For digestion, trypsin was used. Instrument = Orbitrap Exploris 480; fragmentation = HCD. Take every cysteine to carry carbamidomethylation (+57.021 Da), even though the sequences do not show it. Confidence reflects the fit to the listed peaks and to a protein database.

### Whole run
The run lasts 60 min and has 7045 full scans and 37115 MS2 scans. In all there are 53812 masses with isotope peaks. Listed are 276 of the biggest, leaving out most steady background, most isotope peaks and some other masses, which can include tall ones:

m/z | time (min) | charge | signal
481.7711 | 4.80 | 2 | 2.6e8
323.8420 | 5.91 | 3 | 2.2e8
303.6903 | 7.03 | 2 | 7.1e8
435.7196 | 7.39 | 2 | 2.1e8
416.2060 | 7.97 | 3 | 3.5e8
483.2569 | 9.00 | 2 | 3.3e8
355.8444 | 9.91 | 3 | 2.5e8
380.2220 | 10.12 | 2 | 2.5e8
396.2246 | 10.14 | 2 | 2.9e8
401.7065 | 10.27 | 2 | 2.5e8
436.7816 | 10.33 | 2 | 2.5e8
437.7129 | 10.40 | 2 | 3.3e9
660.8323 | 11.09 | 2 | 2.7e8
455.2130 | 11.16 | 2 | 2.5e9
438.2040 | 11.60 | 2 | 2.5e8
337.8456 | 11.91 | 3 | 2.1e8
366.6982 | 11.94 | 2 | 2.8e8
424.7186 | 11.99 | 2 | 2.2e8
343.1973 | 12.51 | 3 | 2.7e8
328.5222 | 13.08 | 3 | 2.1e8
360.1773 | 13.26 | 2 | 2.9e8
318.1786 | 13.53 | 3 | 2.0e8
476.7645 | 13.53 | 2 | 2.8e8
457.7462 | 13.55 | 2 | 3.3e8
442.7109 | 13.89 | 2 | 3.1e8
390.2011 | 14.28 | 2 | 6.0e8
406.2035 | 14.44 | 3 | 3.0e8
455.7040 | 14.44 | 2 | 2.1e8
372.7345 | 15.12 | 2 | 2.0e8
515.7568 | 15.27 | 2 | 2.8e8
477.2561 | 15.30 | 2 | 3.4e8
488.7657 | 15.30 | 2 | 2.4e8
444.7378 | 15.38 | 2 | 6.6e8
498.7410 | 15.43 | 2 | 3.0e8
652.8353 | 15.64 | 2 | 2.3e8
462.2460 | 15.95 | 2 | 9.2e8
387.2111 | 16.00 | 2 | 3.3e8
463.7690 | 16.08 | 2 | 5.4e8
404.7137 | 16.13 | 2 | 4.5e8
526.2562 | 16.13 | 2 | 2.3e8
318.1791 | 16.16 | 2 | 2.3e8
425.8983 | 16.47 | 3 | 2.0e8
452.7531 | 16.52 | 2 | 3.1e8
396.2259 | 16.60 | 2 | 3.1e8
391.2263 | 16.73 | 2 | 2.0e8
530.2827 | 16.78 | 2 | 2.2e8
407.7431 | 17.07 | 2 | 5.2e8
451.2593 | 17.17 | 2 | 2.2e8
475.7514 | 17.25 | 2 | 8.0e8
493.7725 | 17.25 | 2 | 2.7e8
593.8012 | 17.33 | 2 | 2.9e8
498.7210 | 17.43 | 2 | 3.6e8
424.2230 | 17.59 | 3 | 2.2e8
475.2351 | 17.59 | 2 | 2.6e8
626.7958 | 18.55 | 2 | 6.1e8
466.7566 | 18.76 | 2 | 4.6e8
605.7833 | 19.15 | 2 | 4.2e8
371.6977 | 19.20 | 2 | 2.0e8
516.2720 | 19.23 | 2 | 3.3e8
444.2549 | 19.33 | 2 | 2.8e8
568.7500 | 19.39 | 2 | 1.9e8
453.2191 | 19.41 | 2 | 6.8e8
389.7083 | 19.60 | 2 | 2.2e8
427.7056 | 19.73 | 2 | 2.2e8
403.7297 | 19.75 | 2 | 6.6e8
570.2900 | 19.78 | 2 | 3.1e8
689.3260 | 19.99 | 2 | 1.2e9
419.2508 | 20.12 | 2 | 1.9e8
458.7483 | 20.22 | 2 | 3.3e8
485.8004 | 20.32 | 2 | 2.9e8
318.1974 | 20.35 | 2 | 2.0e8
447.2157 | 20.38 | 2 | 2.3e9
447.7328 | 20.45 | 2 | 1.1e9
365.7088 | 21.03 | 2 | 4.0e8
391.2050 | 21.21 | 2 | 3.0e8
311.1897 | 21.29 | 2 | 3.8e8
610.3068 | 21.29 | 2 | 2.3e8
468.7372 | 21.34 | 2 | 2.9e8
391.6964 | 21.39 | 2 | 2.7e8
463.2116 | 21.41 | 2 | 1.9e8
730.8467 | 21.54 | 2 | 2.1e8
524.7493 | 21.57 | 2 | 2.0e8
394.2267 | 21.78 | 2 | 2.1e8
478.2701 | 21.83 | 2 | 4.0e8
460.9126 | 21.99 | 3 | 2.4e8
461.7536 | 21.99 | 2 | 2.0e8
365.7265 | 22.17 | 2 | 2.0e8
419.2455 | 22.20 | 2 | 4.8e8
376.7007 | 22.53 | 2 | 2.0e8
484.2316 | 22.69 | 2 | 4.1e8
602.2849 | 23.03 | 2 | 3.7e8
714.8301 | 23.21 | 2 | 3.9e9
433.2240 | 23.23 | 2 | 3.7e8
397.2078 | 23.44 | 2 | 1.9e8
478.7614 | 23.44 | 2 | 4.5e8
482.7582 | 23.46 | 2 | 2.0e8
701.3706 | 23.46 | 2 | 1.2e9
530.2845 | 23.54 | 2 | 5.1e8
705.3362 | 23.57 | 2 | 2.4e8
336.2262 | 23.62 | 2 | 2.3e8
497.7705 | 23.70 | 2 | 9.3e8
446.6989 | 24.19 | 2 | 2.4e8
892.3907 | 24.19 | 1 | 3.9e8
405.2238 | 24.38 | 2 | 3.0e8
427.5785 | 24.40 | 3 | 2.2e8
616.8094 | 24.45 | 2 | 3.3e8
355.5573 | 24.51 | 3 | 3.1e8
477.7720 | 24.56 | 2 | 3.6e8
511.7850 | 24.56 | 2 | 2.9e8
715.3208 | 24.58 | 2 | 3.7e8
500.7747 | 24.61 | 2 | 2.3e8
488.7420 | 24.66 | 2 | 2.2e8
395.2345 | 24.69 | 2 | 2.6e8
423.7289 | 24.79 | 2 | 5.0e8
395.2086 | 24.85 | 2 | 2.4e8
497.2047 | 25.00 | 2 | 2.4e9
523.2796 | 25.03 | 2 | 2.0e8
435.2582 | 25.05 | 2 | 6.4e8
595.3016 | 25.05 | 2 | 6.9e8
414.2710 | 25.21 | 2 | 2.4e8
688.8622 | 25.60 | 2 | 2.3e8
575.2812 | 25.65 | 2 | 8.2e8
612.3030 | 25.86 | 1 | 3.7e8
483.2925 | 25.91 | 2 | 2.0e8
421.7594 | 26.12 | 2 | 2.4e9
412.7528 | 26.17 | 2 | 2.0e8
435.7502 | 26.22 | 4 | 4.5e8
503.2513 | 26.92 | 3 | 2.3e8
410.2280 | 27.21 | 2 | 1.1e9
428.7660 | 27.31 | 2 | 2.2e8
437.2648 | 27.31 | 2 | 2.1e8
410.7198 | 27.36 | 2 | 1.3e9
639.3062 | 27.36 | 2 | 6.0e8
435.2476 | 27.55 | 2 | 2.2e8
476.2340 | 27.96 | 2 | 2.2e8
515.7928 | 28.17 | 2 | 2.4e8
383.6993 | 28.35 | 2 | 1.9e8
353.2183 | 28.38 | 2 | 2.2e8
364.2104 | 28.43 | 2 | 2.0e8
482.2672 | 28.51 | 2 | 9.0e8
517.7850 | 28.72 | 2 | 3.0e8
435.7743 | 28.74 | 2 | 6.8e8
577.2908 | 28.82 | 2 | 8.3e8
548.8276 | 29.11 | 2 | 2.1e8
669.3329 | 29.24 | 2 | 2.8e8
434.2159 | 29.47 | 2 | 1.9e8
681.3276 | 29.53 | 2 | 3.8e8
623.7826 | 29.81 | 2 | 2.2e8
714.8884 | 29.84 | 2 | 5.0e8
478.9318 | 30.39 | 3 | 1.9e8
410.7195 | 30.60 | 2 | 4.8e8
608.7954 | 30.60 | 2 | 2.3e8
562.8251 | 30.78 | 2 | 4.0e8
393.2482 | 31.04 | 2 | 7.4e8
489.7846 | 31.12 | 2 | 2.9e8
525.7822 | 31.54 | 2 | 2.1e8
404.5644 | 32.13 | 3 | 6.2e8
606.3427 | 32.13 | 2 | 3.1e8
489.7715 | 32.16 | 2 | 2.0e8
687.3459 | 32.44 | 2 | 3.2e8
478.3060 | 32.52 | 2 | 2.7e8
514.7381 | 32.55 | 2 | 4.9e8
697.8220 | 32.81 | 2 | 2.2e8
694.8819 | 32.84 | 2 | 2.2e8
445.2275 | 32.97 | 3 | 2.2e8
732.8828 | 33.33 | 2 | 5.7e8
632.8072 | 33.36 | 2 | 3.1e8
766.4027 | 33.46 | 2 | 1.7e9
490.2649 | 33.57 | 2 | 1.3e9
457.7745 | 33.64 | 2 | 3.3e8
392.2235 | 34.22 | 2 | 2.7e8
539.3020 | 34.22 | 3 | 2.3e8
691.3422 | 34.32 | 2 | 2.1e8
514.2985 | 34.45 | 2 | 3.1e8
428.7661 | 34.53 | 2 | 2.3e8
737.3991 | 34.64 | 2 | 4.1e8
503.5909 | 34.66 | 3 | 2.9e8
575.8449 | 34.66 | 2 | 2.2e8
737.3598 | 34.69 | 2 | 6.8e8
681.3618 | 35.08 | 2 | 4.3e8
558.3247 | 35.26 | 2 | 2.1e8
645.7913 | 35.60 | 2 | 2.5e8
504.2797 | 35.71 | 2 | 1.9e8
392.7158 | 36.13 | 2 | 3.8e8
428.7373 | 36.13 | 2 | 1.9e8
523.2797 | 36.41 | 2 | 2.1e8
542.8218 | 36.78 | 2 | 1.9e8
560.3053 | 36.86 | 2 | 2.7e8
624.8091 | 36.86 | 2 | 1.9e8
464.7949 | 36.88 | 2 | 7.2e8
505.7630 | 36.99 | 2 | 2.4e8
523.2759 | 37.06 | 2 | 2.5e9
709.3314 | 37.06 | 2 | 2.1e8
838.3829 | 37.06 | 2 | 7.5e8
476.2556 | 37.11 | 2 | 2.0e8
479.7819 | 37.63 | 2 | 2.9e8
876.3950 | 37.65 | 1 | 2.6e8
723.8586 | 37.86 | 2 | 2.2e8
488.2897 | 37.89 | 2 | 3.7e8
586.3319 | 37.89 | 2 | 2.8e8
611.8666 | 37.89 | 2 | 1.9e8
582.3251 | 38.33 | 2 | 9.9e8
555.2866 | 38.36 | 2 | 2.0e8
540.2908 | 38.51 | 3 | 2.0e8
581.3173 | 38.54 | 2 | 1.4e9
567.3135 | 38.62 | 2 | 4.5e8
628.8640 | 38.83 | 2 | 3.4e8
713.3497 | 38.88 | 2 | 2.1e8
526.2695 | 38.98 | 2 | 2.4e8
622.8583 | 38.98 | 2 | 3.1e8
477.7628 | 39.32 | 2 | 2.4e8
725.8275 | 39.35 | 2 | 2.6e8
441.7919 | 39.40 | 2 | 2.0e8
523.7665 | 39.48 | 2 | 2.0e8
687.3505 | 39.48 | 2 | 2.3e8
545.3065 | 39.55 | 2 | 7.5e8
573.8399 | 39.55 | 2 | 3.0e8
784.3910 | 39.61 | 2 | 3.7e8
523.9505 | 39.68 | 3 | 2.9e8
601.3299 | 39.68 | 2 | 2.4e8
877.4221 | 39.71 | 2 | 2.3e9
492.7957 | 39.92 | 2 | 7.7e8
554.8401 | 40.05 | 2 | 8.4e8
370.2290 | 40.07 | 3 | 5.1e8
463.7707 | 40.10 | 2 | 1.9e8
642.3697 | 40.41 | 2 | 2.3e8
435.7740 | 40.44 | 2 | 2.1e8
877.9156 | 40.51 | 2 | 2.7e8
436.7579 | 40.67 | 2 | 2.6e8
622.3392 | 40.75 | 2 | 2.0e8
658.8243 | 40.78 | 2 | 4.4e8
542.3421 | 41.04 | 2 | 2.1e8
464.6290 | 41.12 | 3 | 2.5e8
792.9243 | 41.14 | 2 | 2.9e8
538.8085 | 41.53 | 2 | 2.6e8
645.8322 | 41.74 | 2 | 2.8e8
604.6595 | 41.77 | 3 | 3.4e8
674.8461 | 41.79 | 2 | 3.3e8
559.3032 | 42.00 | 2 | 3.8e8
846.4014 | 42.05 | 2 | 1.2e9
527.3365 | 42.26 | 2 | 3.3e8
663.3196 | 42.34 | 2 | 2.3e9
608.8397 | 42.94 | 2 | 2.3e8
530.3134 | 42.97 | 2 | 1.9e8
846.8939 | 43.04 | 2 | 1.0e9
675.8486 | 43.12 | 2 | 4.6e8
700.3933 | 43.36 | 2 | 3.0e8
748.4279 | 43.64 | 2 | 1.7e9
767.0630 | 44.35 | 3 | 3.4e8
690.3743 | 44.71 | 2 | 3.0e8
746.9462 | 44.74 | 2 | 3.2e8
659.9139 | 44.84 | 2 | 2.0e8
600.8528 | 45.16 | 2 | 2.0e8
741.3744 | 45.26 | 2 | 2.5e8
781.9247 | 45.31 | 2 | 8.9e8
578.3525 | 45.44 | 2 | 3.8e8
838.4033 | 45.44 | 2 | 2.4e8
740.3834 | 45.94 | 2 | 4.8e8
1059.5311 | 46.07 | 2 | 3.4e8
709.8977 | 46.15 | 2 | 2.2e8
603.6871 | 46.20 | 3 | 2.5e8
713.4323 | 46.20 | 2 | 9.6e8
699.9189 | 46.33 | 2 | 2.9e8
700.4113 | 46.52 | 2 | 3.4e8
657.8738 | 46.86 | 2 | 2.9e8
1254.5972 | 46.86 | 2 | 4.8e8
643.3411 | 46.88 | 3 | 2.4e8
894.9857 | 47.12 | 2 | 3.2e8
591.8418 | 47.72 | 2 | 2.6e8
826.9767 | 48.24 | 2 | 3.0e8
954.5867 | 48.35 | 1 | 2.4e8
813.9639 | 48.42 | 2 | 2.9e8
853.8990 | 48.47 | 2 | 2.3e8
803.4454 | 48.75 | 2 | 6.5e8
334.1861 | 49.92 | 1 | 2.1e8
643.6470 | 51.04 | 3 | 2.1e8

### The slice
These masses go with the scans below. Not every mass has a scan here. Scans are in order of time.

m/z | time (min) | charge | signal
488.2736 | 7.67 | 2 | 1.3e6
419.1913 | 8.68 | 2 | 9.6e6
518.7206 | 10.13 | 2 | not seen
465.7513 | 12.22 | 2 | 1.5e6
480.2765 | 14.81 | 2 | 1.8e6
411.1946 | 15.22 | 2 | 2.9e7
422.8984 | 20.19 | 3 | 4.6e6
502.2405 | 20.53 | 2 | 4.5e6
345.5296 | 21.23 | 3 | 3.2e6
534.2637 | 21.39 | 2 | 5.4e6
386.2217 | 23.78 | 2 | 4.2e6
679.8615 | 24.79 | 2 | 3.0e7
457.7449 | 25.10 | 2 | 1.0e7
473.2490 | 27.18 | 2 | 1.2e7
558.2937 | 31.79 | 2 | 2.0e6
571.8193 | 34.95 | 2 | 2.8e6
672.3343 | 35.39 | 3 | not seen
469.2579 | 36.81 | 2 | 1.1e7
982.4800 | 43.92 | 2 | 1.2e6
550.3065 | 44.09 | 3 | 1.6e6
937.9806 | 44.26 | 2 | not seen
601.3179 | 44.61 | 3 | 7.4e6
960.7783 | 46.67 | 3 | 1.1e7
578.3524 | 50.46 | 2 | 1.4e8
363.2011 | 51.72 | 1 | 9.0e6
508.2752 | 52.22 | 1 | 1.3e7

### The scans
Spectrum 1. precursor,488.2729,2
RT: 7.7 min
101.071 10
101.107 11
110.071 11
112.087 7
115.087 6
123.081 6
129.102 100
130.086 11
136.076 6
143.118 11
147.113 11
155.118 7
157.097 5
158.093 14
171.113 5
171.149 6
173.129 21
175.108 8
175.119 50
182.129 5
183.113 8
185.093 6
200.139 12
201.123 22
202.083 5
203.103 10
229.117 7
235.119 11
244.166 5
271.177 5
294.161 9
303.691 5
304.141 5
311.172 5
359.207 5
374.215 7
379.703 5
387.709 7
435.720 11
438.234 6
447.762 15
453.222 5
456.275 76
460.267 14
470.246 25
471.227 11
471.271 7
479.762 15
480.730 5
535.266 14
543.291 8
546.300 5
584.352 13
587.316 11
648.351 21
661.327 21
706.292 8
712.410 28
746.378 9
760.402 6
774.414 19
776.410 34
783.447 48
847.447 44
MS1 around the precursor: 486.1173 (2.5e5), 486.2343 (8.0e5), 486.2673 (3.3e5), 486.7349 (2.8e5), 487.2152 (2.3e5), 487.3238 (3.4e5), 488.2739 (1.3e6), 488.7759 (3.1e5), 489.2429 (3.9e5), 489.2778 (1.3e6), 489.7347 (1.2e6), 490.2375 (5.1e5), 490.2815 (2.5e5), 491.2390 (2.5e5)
Matches:
1) KAQLNM[Oxidation]VR, probability 99%
Ions assigned: 175.119 is y1; 535.266 is y4; 648.351 is y5; 776.410 is y6; 847.447 is y7; 200.139 is b2; 158.093 is y1-NH3; 471.271 is y4-CH4SO; 584.352 is y5-CH4SO; 712.410 is y6-CH4SO; 783.447 is y7-CH4SO; 182.129 is b2-H2O; 183.113 is b2-NH3; 311.172 is b3-NH3; 101.107 is a1; 456.275 is precursor-CH4SO(2+); 479.762 is precursor-NH3(2+); 101.071 is imm. Q; 112.087 is imm. R-NH3

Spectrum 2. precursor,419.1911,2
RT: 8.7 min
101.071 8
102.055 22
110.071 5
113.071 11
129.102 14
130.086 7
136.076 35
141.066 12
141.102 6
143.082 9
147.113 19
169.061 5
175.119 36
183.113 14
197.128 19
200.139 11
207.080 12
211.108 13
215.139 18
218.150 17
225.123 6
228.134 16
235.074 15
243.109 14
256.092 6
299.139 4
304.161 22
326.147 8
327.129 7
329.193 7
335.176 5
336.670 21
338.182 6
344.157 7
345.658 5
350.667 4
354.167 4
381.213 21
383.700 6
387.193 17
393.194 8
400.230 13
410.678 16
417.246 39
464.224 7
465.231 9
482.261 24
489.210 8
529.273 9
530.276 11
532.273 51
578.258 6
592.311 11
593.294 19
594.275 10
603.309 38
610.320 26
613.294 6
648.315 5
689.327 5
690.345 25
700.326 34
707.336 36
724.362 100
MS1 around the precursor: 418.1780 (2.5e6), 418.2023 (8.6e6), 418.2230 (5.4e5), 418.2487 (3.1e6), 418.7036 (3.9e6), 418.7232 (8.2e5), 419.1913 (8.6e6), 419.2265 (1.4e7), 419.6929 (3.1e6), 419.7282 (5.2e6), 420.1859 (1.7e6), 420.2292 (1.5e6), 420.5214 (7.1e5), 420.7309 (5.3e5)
Matches:
1) M[Oxidation]SADLER, probability 99%
Ions assigned: 175.119 is y1; 304.161 is y2; 417.246 is y3; 532.273 is y4; 603.309 is y5; 690.345 is y6; 235.074 is b2; 336.670 is y6-H2O(2+); 207.080 is a2; 387.193 is precursor-CH4SO(2+); 410.678 is precursor-NH3(2+); 102.055 is imm. E

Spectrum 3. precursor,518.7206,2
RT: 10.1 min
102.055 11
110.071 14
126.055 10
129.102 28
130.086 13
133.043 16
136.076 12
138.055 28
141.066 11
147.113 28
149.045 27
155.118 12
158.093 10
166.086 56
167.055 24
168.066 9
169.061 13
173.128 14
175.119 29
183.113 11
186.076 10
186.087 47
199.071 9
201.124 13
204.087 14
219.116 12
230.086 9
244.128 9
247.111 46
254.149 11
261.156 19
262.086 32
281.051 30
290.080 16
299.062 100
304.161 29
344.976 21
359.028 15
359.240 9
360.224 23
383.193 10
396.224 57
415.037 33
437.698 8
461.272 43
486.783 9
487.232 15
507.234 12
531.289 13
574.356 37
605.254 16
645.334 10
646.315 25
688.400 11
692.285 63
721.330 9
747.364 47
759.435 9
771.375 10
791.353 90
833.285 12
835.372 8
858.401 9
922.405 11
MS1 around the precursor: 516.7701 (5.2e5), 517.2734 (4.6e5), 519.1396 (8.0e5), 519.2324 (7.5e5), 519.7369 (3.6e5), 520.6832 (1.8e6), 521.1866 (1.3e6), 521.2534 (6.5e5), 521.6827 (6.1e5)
Matches:
1) CETN[Deamidated]GDAIR, probability 85%
2) something unlisted, probability 15%
Ions assigned: 175.119 is y1; 359.240 is y3; 531.289 is y5; 646.315 is y6; 747.364 is y7; 290.080 is b2; 158.093 is y1-NH3; 858.401 is y8-H2O; 133.043 is a1; 262.086 is a2; 102.055 is imm. E

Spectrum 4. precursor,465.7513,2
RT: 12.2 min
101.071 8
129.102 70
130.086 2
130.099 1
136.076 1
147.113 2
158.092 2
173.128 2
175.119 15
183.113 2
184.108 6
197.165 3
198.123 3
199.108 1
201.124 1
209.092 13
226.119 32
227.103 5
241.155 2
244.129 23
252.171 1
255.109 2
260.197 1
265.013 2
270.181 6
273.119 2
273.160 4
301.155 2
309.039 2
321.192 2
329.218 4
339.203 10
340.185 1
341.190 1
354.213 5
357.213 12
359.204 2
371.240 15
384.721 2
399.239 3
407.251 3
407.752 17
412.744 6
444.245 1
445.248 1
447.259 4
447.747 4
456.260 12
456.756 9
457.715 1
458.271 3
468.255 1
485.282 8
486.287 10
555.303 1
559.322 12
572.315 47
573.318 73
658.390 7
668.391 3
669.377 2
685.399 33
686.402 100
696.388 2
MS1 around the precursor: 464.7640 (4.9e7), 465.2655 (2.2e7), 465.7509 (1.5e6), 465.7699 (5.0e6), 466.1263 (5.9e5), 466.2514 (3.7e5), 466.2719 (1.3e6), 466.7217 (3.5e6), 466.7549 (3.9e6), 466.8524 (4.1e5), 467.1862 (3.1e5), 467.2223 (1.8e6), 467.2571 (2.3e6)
Matches:
1) GSQVTVSPR, probability 98%
Ions assigned: 175.119 is y1; 359.204 is y3; 458.271 is y4; 559.322 is y5; 658.390 is y6; 273.119 is b3; 572.315 is b6; 158.092 is y1-NH3; 341.190 is y3-H2O; 384.721 is y7-H2O(2+); 255.109 is b3-H2O; 456.756 is precursor-H2O(2+); 101.071 is imm. Q

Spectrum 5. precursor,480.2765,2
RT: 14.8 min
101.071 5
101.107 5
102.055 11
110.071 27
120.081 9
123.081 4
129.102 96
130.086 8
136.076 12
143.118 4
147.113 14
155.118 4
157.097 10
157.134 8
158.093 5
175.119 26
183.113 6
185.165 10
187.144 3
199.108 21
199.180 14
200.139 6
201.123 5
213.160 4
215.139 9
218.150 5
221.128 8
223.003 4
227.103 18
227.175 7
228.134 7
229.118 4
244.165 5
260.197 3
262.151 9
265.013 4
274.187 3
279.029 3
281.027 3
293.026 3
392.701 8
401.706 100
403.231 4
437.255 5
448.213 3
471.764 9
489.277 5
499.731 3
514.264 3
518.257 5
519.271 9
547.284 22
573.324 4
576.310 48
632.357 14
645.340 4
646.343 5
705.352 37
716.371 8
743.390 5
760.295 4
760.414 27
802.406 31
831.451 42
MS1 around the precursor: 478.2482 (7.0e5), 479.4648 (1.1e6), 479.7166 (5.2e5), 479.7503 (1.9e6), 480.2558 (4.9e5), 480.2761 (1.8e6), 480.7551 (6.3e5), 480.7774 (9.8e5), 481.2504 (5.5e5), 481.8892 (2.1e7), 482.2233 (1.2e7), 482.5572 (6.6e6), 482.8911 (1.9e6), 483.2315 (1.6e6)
Against scan 1, this peptide measures about 15.99 Da lighter. The peaks in common include that scan's b2 and y1. Shifted by that mass: scan 1's y4 to 519.271, y5 to 632.357, y6 to 760.414, y7 to 831.451.
Matches:
1) KAQLNMVR, probability 99%
Ions assigned: 175.119 is y1; 274.187 is y2; 519.271 is y4; 632.357 is y5; 760.414 is y6; 831.451 is y7; 200.139 is b2; 158.093 is y1-NH3; 743.390 is y6-NH3; 183.113 is b2-NH3; 101.107 is a1; 471.764 is precursor-NH3(2+); 101.071 is imm. Q

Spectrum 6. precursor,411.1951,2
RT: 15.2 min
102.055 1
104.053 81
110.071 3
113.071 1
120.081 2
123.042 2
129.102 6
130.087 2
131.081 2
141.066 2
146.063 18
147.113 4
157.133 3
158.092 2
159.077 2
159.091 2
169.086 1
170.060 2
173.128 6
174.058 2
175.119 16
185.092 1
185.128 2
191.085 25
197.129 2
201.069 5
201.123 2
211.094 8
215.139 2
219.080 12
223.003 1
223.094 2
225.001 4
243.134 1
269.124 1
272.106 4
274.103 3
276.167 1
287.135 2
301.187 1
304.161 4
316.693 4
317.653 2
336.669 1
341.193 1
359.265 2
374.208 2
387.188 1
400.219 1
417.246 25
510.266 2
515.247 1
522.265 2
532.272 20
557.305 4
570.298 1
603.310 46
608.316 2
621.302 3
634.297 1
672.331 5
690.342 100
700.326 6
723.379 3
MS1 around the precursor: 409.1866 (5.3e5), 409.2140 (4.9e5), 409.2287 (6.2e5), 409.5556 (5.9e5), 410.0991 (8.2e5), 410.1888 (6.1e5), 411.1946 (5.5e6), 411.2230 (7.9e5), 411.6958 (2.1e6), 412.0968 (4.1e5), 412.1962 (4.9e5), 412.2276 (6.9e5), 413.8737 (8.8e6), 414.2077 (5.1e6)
Against scan 2, this peptide measures about 15.99 Da lighter. Shared peaks include that scan's y1, y2, y3, y4, y5 and y6. Moved by the same mass: that scan's b2 to 219.080.
Matches:
1) MSADLER, probability 99%
Ions assigned: 175.119 is y1; 304.161 is y2; 417.246 is y3; 532.272 is y4; 603.310 is y5; 690.342 is y6; 219.080 is b2; 158.092 is y1-NH3; 287.135 is y2-NH3; 400.219 is y3-NH3; 515.247 is y4-NH3; 672.331 is y6-H2O; 336.669 is y6-H2O(2+); 201.069 is b2-H2O; 272.106 is b3-H2O; 191.085 is a2; 131.081 is internal SA-CO; 141.066 is internal SA-H2O; 159.077 is internal SA; 215.139 is internal LE-CO; 243.134 is internal LE; 274.103 is internal SAD; 387.188 is internal SADL; 102.055 is imm. E; 104.053 is imm. M

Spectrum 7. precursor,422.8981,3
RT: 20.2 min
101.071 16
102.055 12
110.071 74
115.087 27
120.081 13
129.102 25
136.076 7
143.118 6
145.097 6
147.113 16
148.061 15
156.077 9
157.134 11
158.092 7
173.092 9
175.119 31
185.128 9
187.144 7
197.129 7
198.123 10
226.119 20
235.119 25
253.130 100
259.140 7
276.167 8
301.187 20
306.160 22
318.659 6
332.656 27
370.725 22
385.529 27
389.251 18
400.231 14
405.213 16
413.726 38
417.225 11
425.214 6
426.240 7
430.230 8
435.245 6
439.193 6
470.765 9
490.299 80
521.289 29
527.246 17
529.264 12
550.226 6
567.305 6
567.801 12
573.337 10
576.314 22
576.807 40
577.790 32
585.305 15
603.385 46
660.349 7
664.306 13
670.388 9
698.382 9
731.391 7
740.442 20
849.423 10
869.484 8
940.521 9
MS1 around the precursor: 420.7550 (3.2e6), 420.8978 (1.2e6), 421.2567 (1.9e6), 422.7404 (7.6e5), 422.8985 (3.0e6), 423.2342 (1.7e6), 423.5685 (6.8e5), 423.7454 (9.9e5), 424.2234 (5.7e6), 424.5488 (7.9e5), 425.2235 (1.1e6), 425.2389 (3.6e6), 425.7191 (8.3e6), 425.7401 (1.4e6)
Matches:
1) PQTAEHLTITR, probability 99%
Ions assigned: 175.119 is y1; 276.167 is y2; 389.251 is y3; 490.299 is y4; 603.385 is y5; 740.442 is y6; 370.725 is y6(2+); 869.484 is y7; 435.245 is y7(2+); 940.521 is y8; 470.765 is y8(2+); 521.289 is y9(2+); 226.119 is b2; 527.246 is b5; 664.306 is b6; 332.656 is b6(2+); 158.092 is y1-NH3; 259.140 is y2-NH3; 426.240 is y7-H2O(2+); 576.314 is y10-H2O(2+); 576.807 is y10-NH3(2+); 198.123 is a2; 417.225 is precursor-NH3(3+); 145.097 is internal TA-CO; 173.092 is internal TA; 439.193 is internal TAEH; 101.071 is imm. Q; 102.055 is imm. E; 110.071 is imm. H

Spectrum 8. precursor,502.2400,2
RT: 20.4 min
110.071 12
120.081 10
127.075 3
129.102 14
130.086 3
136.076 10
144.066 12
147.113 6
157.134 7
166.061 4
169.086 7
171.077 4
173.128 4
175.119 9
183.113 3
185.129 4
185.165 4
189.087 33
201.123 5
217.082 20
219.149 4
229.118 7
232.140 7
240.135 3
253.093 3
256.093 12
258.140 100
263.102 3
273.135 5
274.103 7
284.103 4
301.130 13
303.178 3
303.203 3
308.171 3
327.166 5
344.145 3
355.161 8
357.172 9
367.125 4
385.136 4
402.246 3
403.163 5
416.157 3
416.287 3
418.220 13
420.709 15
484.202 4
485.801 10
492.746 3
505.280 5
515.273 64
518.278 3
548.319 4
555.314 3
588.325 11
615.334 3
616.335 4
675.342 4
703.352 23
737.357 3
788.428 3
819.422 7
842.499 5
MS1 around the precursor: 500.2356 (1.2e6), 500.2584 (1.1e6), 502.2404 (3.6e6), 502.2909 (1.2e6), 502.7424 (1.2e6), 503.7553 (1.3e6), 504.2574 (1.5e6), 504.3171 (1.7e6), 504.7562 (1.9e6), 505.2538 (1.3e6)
Matches:
1) YHDWVAGR, probability 99%
Ions assigned: 175.119 is y1; 232.140 is y2; 303.178 is y3; 402.246 is y4; 588.325 is y5; 703.352 is y6; 420.709 is y7(2+); 301.130 is b2; 416.157 is b3; 273.135 is a2; 110.071 is imm. H; 136.076 is imm. Y

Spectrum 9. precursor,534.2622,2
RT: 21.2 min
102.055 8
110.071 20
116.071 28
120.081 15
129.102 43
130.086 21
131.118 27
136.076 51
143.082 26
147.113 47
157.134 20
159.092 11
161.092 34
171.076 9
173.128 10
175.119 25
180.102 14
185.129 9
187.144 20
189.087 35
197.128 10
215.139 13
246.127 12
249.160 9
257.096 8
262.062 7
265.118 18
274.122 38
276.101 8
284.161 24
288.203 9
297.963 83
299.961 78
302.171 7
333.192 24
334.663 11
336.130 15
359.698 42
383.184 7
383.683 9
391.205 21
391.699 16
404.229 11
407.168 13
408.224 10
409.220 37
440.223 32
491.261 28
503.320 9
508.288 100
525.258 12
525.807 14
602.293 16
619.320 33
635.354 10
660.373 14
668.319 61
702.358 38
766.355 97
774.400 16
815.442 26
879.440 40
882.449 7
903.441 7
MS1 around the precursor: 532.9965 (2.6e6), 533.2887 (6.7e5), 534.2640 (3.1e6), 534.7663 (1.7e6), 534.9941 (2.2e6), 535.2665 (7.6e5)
Matches:
1) STIM[Oxidation]QSAWK, probability 99%
Ions assigned: 147.113 is y1; 333.192 is y2; 404.229 is y3; 491.261 is y4; 619.320 is y5; 766.355 is y6; 383.683 is y6(2+); 879.440 is y7; 440.223 is y7(2+); 189.087 is b2; 302.171 is b3; 129.102 is y1-H2O; 130.086 is y1-NH3; 602.293 is y5-NH3; 702.358 is y6-CH4SO; 815.442 is y7-CH4SO; 408.224 is y7-CH4SO(2+); 171.076 is b2-H2O; 284.161 is b3-H2O; 161.092 is a2; 525.258 is precursor-H2O(2+); 159.092 is imm. W

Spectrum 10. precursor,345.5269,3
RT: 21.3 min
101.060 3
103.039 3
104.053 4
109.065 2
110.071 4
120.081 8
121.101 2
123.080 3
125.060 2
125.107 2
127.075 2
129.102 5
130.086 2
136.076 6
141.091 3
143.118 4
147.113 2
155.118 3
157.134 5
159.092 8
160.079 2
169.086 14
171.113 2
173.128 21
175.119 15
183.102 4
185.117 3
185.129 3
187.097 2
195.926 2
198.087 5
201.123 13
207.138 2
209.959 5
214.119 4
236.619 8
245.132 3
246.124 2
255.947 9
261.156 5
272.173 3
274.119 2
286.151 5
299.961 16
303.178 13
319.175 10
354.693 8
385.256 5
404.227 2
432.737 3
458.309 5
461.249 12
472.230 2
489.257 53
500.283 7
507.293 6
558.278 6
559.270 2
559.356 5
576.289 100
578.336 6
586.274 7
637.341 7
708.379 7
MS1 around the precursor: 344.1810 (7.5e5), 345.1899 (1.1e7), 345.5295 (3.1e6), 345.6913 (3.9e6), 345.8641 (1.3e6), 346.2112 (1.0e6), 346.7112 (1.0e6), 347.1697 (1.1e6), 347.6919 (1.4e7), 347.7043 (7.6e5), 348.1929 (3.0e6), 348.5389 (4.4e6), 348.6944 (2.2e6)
Matches:
1) IGGVAHDLPR, probability 90%
Ions assigned: 175.119 is y1; 272.173 is y2; 385.256 is y3; 500.283 is y4; 637.341 is y5; 319.175 is y5(2+); 708.379 is y6; 354.693 is y6(2+); 404.227 is y7(2+); 432.737 is y8(2+); 461.249 is y9(2+); 171.113 is b2; 143.118 is a2; 110.071 is imm. H

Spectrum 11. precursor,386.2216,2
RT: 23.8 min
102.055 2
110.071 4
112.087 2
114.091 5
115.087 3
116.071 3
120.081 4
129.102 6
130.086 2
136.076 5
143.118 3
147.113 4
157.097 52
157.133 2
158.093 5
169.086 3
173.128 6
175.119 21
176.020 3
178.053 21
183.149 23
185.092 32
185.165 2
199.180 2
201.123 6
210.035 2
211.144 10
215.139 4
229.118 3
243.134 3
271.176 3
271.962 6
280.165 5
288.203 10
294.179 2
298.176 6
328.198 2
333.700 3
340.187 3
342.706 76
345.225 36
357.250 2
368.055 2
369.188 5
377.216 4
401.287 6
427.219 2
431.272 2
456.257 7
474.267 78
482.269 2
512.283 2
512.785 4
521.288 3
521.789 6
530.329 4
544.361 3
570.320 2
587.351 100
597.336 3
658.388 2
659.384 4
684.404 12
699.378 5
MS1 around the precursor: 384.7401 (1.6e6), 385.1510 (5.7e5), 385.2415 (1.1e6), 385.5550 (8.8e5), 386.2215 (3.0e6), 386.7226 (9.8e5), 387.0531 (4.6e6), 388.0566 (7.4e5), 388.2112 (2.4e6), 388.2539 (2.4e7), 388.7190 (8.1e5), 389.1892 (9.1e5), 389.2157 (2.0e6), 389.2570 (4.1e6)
Matches:
1) SPLEGLR, probability 99%
Ions assigned: 175.119 is y1; 288.203 is y2; 345.225 is y3; 474.267 is y4; 587.351 is y5; 294.179 is y5(2+); 684.404 is y6; 342.706 is y6(2+); 185.092 is b2; 298.176 is b3; 427.219 is b4; 158.093 is y1-NH3; 271.176 is y2-NH3; 328.198 is y3-NH3; 456.257 is y4-H2O; 570.320 is y5-NH3; 333.700 is y6-H2O(2+); 280.165 is b3-H2O; 157.097 is a2; 377.216 is precursor-H2O(2+); 183.149 is internal PL-CO; 211.144 is internal PL; 215.139 is internal LE-CO; 243.134 is internal LE; 340.187 is internal PLE; 102.055 is imm. E; 112.087 is imm. R-NH3

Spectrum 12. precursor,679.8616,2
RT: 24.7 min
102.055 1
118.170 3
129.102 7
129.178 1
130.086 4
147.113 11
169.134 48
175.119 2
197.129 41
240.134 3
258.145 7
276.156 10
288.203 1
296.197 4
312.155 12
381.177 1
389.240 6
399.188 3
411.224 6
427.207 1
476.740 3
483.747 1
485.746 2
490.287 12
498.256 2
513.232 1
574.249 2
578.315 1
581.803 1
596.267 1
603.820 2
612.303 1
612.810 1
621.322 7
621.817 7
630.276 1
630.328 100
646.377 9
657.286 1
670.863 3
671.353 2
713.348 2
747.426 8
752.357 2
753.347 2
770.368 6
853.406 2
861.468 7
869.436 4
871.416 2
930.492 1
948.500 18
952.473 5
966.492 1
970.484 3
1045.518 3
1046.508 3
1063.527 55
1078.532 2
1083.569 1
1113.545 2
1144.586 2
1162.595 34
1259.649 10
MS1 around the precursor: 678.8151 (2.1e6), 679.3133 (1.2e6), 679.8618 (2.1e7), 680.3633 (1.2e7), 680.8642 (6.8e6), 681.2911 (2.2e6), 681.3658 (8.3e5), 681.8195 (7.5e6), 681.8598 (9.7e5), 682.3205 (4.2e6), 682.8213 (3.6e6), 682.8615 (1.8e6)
Matches:
1) VPVDSNTGVTIEK, probability 99%
Ions assigned: 147.113 is y1; 276.156 is y2; 389.240 is y3; 490.287 is y4; 646.377 is y6; 747.426 is y7; 861.468 is y8; 948.500 is y9; 1063.527 is y10; 1162.595 is y11; 581.803 is y11(2+); 1259.649 is y12; 630.328 is y12(2+); 197.129 is b2; 296.197 is b3; 411.224 is b4; 498.256 is b5; 612.303 is b6; 713.348 is b7; 770.368 is b8; 869.436 is b9; 970.484 is b10; 1083.569 is b11; 129.102 is y1-H2O; 130.086 is y1-NH3; 258.145 is y2-H2O; 930.492 is y9-H2O; 1045.518 is y10-H2O; 1046.508 is y10-NH3; 1144.586 is y11-H2O; 621.322 is y12-H2O(2+); 621.817 is y12-NH3(2+); 752.357 is b8-H2O; 753.347 is b8-NH3; 952.473 is b10-H2O; 169.134 is a2; 670.863 is precursor-H2O(2+); 671.353 is precursor-NH3(2+); 312.155 is internal PVD; 399.188 is internal PVDS; 513.232 is internal PVDSN; 102.055 is imm. E

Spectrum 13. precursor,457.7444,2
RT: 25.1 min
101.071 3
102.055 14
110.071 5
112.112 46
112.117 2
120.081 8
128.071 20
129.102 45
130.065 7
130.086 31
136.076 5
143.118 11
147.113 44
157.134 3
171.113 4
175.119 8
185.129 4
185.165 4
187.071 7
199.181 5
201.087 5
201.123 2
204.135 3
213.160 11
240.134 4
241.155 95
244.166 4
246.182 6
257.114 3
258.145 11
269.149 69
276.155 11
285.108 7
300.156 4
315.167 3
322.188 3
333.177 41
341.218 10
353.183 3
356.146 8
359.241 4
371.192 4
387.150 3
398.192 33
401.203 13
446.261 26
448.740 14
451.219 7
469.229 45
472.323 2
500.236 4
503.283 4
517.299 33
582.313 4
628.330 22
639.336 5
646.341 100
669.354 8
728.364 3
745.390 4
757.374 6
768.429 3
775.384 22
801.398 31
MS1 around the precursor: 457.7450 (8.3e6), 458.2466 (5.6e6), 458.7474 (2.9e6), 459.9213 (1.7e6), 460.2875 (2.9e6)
Matches:
1) [Delta:H(2)C(2)]-IEEALGEK, probability 90%
Ions assigned: 147.113 is y1; 276.155 is y2; 333.177 is y3; 446.261 is y4; 517.299 is y5; 646.341 is y6; 775.384 is y7; 269.149 is b2; 398.192 is b3; 469.229 is b4; 582.313 is b5; 639.336 is b6; 129.102 is y1-H2O; 130.086 is y1-NH3; 258.145 is y2-H2O; 315.167 is y3-H2O; 628.330 is y6-H2O; 757.374 is y7-H2O; 451.219 is b4-H2O; 112.112 is a1; 241.155 is a2; 448.740 is precursor-H2O(2+); 143.118 is internal LG-CO; 157.134 is internal AL-CO; 171.113 is internal LG; 185.129 is internal AL; 187.071 is internal GE; 201.087 is internal EA; 300.156 is internal LGE; 371.192 is internal EALG; 102.055 is imm. E

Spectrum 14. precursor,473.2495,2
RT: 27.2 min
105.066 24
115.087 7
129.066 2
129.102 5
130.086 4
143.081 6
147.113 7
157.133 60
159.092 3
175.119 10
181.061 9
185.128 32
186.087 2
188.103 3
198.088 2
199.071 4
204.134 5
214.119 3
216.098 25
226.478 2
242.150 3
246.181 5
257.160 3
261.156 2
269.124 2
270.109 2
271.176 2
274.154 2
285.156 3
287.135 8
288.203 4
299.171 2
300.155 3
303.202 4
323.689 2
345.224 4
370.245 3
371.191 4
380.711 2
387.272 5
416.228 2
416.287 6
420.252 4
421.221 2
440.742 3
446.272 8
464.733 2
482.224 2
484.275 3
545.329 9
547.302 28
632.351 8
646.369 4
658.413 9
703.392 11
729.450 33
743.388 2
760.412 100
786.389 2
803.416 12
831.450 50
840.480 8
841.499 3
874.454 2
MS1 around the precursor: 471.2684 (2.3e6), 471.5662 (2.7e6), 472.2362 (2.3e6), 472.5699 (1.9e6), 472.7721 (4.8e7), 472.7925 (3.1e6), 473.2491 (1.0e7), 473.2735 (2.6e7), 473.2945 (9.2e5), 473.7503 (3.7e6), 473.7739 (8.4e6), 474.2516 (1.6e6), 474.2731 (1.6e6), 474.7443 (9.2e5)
Matches:
1) AAGNWTGLR, probability 90%
Ions assigned: 175.119 is y1; 288.203 is y2; 345.224 is y3; 446.272 is y4; 632.351 is y5; 803.416 is y7; 874.454 is y8; 143.081 is b2; 271.176 is y2-NH3; 786.389 is y7-NH3; 115.087 is a2; 464.733 is precursor-NH3(2+); 159.092 is imm. W

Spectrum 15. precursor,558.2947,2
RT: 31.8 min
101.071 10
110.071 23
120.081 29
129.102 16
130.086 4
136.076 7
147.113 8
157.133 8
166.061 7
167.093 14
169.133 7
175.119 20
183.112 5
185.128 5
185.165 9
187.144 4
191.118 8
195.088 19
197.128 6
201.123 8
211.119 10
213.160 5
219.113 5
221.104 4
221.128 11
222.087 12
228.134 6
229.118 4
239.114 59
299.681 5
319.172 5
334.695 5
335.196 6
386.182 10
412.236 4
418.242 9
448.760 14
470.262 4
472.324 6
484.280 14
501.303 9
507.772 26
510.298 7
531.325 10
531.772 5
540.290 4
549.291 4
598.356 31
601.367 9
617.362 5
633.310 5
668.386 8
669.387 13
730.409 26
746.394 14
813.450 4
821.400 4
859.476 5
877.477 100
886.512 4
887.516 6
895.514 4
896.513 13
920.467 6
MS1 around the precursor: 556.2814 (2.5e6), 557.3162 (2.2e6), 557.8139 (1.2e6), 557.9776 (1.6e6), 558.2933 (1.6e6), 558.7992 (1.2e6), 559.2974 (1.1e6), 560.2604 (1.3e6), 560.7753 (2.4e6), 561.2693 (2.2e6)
Matches:
1) THFEELALR, probability 99%
Ions assigned: 175.119 is y1; 472.324 is y4; 601.367 is y5; 730.409 is y6; 877.477 is y7; 507.772 is y8(2+); 239.114 is b2; 386.182 is b3; 221.104 is b2-H2O; 211.119 is a2; 549.291 is precursor-H2O(2+); 157.133 is internal LA-CO; 185.128 is internal LA; 110.071 is imm. H; 120.081 is imm. F

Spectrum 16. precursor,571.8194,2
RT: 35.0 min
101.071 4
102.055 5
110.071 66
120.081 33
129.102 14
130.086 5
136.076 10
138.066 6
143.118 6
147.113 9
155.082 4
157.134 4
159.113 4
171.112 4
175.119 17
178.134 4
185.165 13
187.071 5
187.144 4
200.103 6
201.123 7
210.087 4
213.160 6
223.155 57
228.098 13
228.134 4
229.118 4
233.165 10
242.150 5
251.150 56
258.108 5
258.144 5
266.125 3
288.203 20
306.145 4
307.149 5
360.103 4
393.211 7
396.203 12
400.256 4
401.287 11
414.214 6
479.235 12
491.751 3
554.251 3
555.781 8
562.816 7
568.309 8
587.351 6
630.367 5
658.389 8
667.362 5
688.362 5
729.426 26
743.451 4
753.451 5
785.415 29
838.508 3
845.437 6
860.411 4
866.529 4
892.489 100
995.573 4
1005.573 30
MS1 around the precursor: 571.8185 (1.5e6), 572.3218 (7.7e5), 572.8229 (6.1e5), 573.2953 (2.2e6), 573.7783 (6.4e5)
Matches:
1) HLYAAADILR, probability 99%
Ions assigned: 175.119 is y1; 288.203 is y2; 401.287 is y3; 587.351 is y5; 658.389 is y6; 729.426 is y7; 892.489 is y8; 1005.573 is y9; 251.150 is b2; 414.214 is b3; 396.203 is b3-H2O; 223.155 is a2; 562.816 is precursor-H2O(2+); 187.071 is internal AD; 201.123 is internal DI-CO; 229.118 is internal DI; 258.108 is internal AAD; 306.145 is internal YAA; 110.071 is imm. H; 136.076 is imm. Y

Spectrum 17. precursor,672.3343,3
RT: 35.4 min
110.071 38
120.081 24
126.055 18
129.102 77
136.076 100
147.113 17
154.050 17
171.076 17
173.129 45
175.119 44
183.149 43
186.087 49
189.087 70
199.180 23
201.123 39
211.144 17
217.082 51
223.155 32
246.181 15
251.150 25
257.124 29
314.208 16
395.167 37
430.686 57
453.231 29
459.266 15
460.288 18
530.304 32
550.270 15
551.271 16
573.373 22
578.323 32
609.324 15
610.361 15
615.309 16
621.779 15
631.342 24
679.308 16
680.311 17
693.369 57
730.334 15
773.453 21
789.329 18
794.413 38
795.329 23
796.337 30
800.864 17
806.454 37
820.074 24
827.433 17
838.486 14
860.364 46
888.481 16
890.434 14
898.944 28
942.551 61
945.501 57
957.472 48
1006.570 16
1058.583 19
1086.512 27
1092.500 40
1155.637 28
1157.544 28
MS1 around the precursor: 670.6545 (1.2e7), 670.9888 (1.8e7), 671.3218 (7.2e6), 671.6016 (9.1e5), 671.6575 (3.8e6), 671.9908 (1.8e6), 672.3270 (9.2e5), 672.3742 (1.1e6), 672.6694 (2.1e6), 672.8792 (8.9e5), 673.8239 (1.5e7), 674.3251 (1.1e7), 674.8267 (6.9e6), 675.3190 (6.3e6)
Matches:
1) [Delta:H(2)C(2)]-AGTHDSHGAPLGDAEIALTR, probability 30%
2) something unlisted, probability 70%
Ions assigned: 175.119 is y1; 460.288 is y4; 573.373 is y5; 773.453 is y7; 888.481 is y8; 945.501 is y9; 1058.583 is y10; 1155.637 is y11; 578.323 is y11(2+); 789.329 is b8; 395.167 is b8(2+); 860.364 is b9; 430.686 is b9(2+); 621.779 is b13(2+); 110.071 is imm. H

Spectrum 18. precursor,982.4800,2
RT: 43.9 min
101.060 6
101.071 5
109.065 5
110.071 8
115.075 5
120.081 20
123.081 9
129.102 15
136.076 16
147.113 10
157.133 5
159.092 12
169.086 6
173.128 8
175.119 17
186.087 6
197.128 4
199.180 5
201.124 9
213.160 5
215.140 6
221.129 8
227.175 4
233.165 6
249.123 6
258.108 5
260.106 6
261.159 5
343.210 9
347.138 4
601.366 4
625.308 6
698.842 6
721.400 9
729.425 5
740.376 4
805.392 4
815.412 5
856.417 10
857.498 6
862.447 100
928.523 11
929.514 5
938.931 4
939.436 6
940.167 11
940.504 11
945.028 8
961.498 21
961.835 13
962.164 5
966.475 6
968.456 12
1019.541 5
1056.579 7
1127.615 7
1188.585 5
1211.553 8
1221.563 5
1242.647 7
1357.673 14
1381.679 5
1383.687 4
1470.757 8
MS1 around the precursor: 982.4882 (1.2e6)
Matches:
1) VCSFLDDAQAQQAELIR, probability 99%
Ions assigned: 175.119 is y1; 601.366 is y5; 729.425 is y6; 928.523 is y8; 1056.579 is y9; 1127.615 is y10; 1242.647 is y11; 1357.673 is y12; 1470.757 is y13; 260.106 is b2; 347.138 is b3; 101.071 is imm. Q; 120.081 is imm. F

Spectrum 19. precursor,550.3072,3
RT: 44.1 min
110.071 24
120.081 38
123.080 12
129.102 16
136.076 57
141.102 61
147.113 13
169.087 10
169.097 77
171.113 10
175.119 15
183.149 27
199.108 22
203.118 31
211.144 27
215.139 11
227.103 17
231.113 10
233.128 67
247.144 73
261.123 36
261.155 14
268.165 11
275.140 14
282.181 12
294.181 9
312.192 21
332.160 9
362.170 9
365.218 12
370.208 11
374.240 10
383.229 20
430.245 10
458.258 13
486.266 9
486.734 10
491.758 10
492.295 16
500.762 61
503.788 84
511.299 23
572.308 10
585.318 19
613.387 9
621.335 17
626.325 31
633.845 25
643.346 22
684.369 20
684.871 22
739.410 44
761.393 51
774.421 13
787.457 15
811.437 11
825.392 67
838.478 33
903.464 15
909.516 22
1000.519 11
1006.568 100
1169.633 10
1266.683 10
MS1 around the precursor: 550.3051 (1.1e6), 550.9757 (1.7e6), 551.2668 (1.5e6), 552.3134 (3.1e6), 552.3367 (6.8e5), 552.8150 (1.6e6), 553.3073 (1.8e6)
Matches:
1) APLTPYPAVLDHLGGK, probability 99%
Ions assigned: 147.113 is y1; 261.155 is y3; 374.240 is y4; 511.299 is y5; 626.325 is y6; 739.410 is y7; 370.208 is y7(2+); 838.478 is y8; 909.516 is y9; 1006.568 is y10; 503.788 is y10(2+); 1169.633 is y11; 585.318 is y11(2+); 1266.683 is y12; 633.845 is y12(2+); 684.369 is y13(2+); 169.097 is b2; 282.181 is b3; 383.229 is b4; 643.346 is b6; 811.437 is b8; 129.102 is y1-H2O; 365.218 is b4-H2O; 141.102 is a2; 171.113 is internal AV; 183.149 is internal PL-CO; 199.108 is internal TP; 211.144 is internal PL; 215.139 is internal LT; 233.128 is internal PY-CO; 261.123 is internal PY; 268.165 is internal PAV; 294.181 is internal PLT-H2O; 312.192 is internal PLT; 332.160 is internal YPA; 362.170 is internal TPY; 572.308 is internal PLTPY; 110.071 is imm. H; 136.076 is imm. Y; 684.871 is y13(2+) M+1

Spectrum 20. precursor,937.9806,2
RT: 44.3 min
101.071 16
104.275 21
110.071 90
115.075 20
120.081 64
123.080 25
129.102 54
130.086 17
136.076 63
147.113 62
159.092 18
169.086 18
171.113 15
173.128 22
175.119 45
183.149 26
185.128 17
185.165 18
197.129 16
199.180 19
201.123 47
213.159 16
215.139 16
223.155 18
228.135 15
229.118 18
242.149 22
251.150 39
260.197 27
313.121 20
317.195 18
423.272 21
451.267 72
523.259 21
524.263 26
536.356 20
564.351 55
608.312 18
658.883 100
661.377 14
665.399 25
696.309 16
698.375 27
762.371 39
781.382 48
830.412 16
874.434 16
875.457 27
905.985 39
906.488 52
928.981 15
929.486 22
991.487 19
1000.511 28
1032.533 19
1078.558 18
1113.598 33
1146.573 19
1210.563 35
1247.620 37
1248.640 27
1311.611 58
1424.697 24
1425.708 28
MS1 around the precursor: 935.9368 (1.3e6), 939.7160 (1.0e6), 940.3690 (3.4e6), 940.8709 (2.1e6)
Matches:
1) SLLHLTGYDLPM[Oxidation]EELK, probability 99%
Ions assigned: 147.113 is y1; 260.197 is y2; 762.371 is y6; 875.457 is y7; 1210.563 is y10; 1311.611 is y11; 1424.697 is y12; 781.382 is y13(2+); 201.123 is b2; 451.267 is b4; 564.351 is b5; 665.399 is b6; 1000.511 is b9; 1113.598 is b10; 129.102 is y1-H2O; 130.086 is y1-NH3; 698.375 is y6-CH4SO; 1146.573 is y10-CH4SO; 1247.620 is y11-CH4SO; 173.128 is a2; 423.272 is a4; 536.356 is a5; 905.985 is precursor-CH4SO(2+); 928.981 is precursor-H2O(2+); 197.129 is internal LT-H2O; 215.139 is internal LT; 223.155 is internal LH-CO; 229.118 is internal DL; 251.150 is internal LH; 110.071 is imm. H; 136.076 is imm. Y; 906.488 is precursor-CH4SO(2+) M+1; 929.486 is precursor-H2O(2+) M+1; 1425.708 is y12 M+1

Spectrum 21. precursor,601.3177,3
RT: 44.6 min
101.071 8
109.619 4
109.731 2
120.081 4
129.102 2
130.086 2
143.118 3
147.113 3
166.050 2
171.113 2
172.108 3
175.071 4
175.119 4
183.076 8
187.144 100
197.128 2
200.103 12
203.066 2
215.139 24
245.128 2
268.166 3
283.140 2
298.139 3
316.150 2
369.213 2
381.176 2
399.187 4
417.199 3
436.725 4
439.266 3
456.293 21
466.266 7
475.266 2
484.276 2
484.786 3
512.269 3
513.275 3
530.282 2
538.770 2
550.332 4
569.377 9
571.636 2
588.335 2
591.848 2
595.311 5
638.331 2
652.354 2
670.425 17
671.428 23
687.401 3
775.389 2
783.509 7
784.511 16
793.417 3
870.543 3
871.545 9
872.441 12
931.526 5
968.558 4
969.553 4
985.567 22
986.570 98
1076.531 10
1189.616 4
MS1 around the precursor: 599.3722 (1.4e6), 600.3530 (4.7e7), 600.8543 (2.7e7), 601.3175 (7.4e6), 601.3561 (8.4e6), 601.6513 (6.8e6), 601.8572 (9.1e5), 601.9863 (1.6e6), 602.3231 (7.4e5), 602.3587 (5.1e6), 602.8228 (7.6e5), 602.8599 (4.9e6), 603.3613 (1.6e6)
Matches:
1) AQQATLLGFPHYAAWK, probability 90%
Ions assigned: 147.113 is y1; 475.266 is y4; 638.331 is y5; 775.389 is y6; 872.441 is y7; 436.725 is y7(2+); 1076.531 is y9; 538.770 is y9(2+); 1189.616 is y10; 595.311 is y10(2+); 200.103 is b2; 129.102 is y1-H2O; 130.086 is y1-NH3; 793.417 is y14-NH3(2+); 183.076 is b2-NH3; 172.108 is a2; 101.071 is imm. Q; 120.081 is imm. F

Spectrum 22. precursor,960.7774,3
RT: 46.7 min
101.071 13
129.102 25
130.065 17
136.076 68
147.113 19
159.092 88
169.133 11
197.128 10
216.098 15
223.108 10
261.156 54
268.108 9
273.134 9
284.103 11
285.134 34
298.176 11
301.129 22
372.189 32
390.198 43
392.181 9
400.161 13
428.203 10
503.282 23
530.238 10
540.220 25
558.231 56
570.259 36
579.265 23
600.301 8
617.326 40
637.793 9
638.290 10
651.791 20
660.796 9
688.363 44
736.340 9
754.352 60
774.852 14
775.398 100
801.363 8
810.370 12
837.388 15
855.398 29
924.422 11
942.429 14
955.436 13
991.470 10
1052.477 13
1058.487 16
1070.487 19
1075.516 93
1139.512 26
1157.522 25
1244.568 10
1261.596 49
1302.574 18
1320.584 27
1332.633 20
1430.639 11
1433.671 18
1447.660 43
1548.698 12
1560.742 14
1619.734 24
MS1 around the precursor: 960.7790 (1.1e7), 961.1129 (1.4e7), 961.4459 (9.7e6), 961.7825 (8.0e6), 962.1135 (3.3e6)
Matches: unassigned

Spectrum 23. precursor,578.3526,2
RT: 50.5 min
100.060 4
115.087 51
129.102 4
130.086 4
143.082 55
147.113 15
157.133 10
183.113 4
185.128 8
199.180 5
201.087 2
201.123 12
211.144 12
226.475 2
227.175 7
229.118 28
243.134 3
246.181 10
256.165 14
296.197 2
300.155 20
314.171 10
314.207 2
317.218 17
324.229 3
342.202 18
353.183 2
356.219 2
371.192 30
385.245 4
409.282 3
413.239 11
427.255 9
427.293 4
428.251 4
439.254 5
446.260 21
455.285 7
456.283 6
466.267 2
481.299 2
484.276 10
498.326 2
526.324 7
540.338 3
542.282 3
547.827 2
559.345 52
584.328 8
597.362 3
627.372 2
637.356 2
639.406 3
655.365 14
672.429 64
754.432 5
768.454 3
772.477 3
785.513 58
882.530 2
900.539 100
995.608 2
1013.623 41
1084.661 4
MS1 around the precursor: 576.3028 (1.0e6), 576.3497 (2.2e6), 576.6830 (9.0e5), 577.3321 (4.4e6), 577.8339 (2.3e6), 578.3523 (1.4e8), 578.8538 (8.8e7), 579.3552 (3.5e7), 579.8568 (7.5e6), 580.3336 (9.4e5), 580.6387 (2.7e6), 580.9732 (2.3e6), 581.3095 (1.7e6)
Matches:
1) AALDLILEAVK, probability 99%
Ions assigned: 147.113 is y1; 246.181 is y2; 317.218 is y3; 446.260 is y4; 559.345 is y5; 672.429 is y6; 785.513 is y7; 900.539 is y8; 1013.623 is y9; 1084.661 is y10; 143.082 is b2; 256.165 is b3; 371.192 is b4; 484.276 is b5; 597.362 is b6; 129.102 is y1-H2O; 130.086 is y1-NH3; 428.251 is y4-H2O; 882.530 is y8-H2O; 995.608 is y9-H2O; 353.183 is b4-H2O; 466.267 is b5-H2O; 115.087 is a2; 456.283 is a5; 157.133 is internal AL-CO; 185.128 is internal AL; 199.180 is internal LI-CO; 201.087 is internal EA; 201.123 is internal LD-CO; 227.175 is internal LI; 229.118 is internal LD; 243.134 is internal LE; 300.155 is internal ALD; 314.171 is internal LEA; 342.202 is internal LDL; 356.219 is internal ILE; 413.239 is internal ALDL; 427.255 is internal ILEA; 455.285 is internal LDLI

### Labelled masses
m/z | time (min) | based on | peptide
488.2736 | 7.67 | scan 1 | KAQLNM[Oxidation]VR
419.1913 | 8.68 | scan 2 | M[Oxidation]SADLER
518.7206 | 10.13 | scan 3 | CETN[Deamidated]GDAIR
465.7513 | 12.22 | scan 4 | GSQVTVSPR
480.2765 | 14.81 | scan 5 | KAQLNMVR
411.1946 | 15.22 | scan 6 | MSADLER
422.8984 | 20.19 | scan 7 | PQTAEHLTITR
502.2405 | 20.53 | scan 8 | YHDWVAGR
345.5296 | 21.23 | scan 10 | IGGVAHDLPR
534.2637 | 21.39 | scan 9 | STIM[Oxidation]QSAWK
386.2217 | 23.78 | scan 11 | SPLEGLR
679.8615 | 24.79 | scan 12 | VPVDSNTGVTIEK
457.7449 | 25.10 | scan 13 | [Delta:H(2)C(2)]-IEEALGEK
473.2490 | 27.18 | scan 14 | AAGNWTGLR
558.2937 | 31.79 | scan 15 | THFEELALR
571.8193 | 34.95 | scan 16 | HLYAAADILR
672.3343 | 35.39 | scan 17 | [Delta:H(2)C(2)]-AGTHDSHGAPLGDAEIALTR (only a guess)
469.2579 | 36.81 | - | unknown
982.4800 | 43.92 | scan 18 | VCSFLDDAQAQQAELIR
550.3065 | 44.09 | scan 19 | APLTPYPAVLDHLGGK
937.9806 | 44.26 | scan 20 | SLLHLTGYDLPM[Oxidation]EELK
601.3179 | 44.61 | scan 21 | AQQATLLGFPHYAAWK
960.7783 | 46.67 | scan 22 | unknown
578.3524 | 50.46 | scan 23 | AALDLILEAVK
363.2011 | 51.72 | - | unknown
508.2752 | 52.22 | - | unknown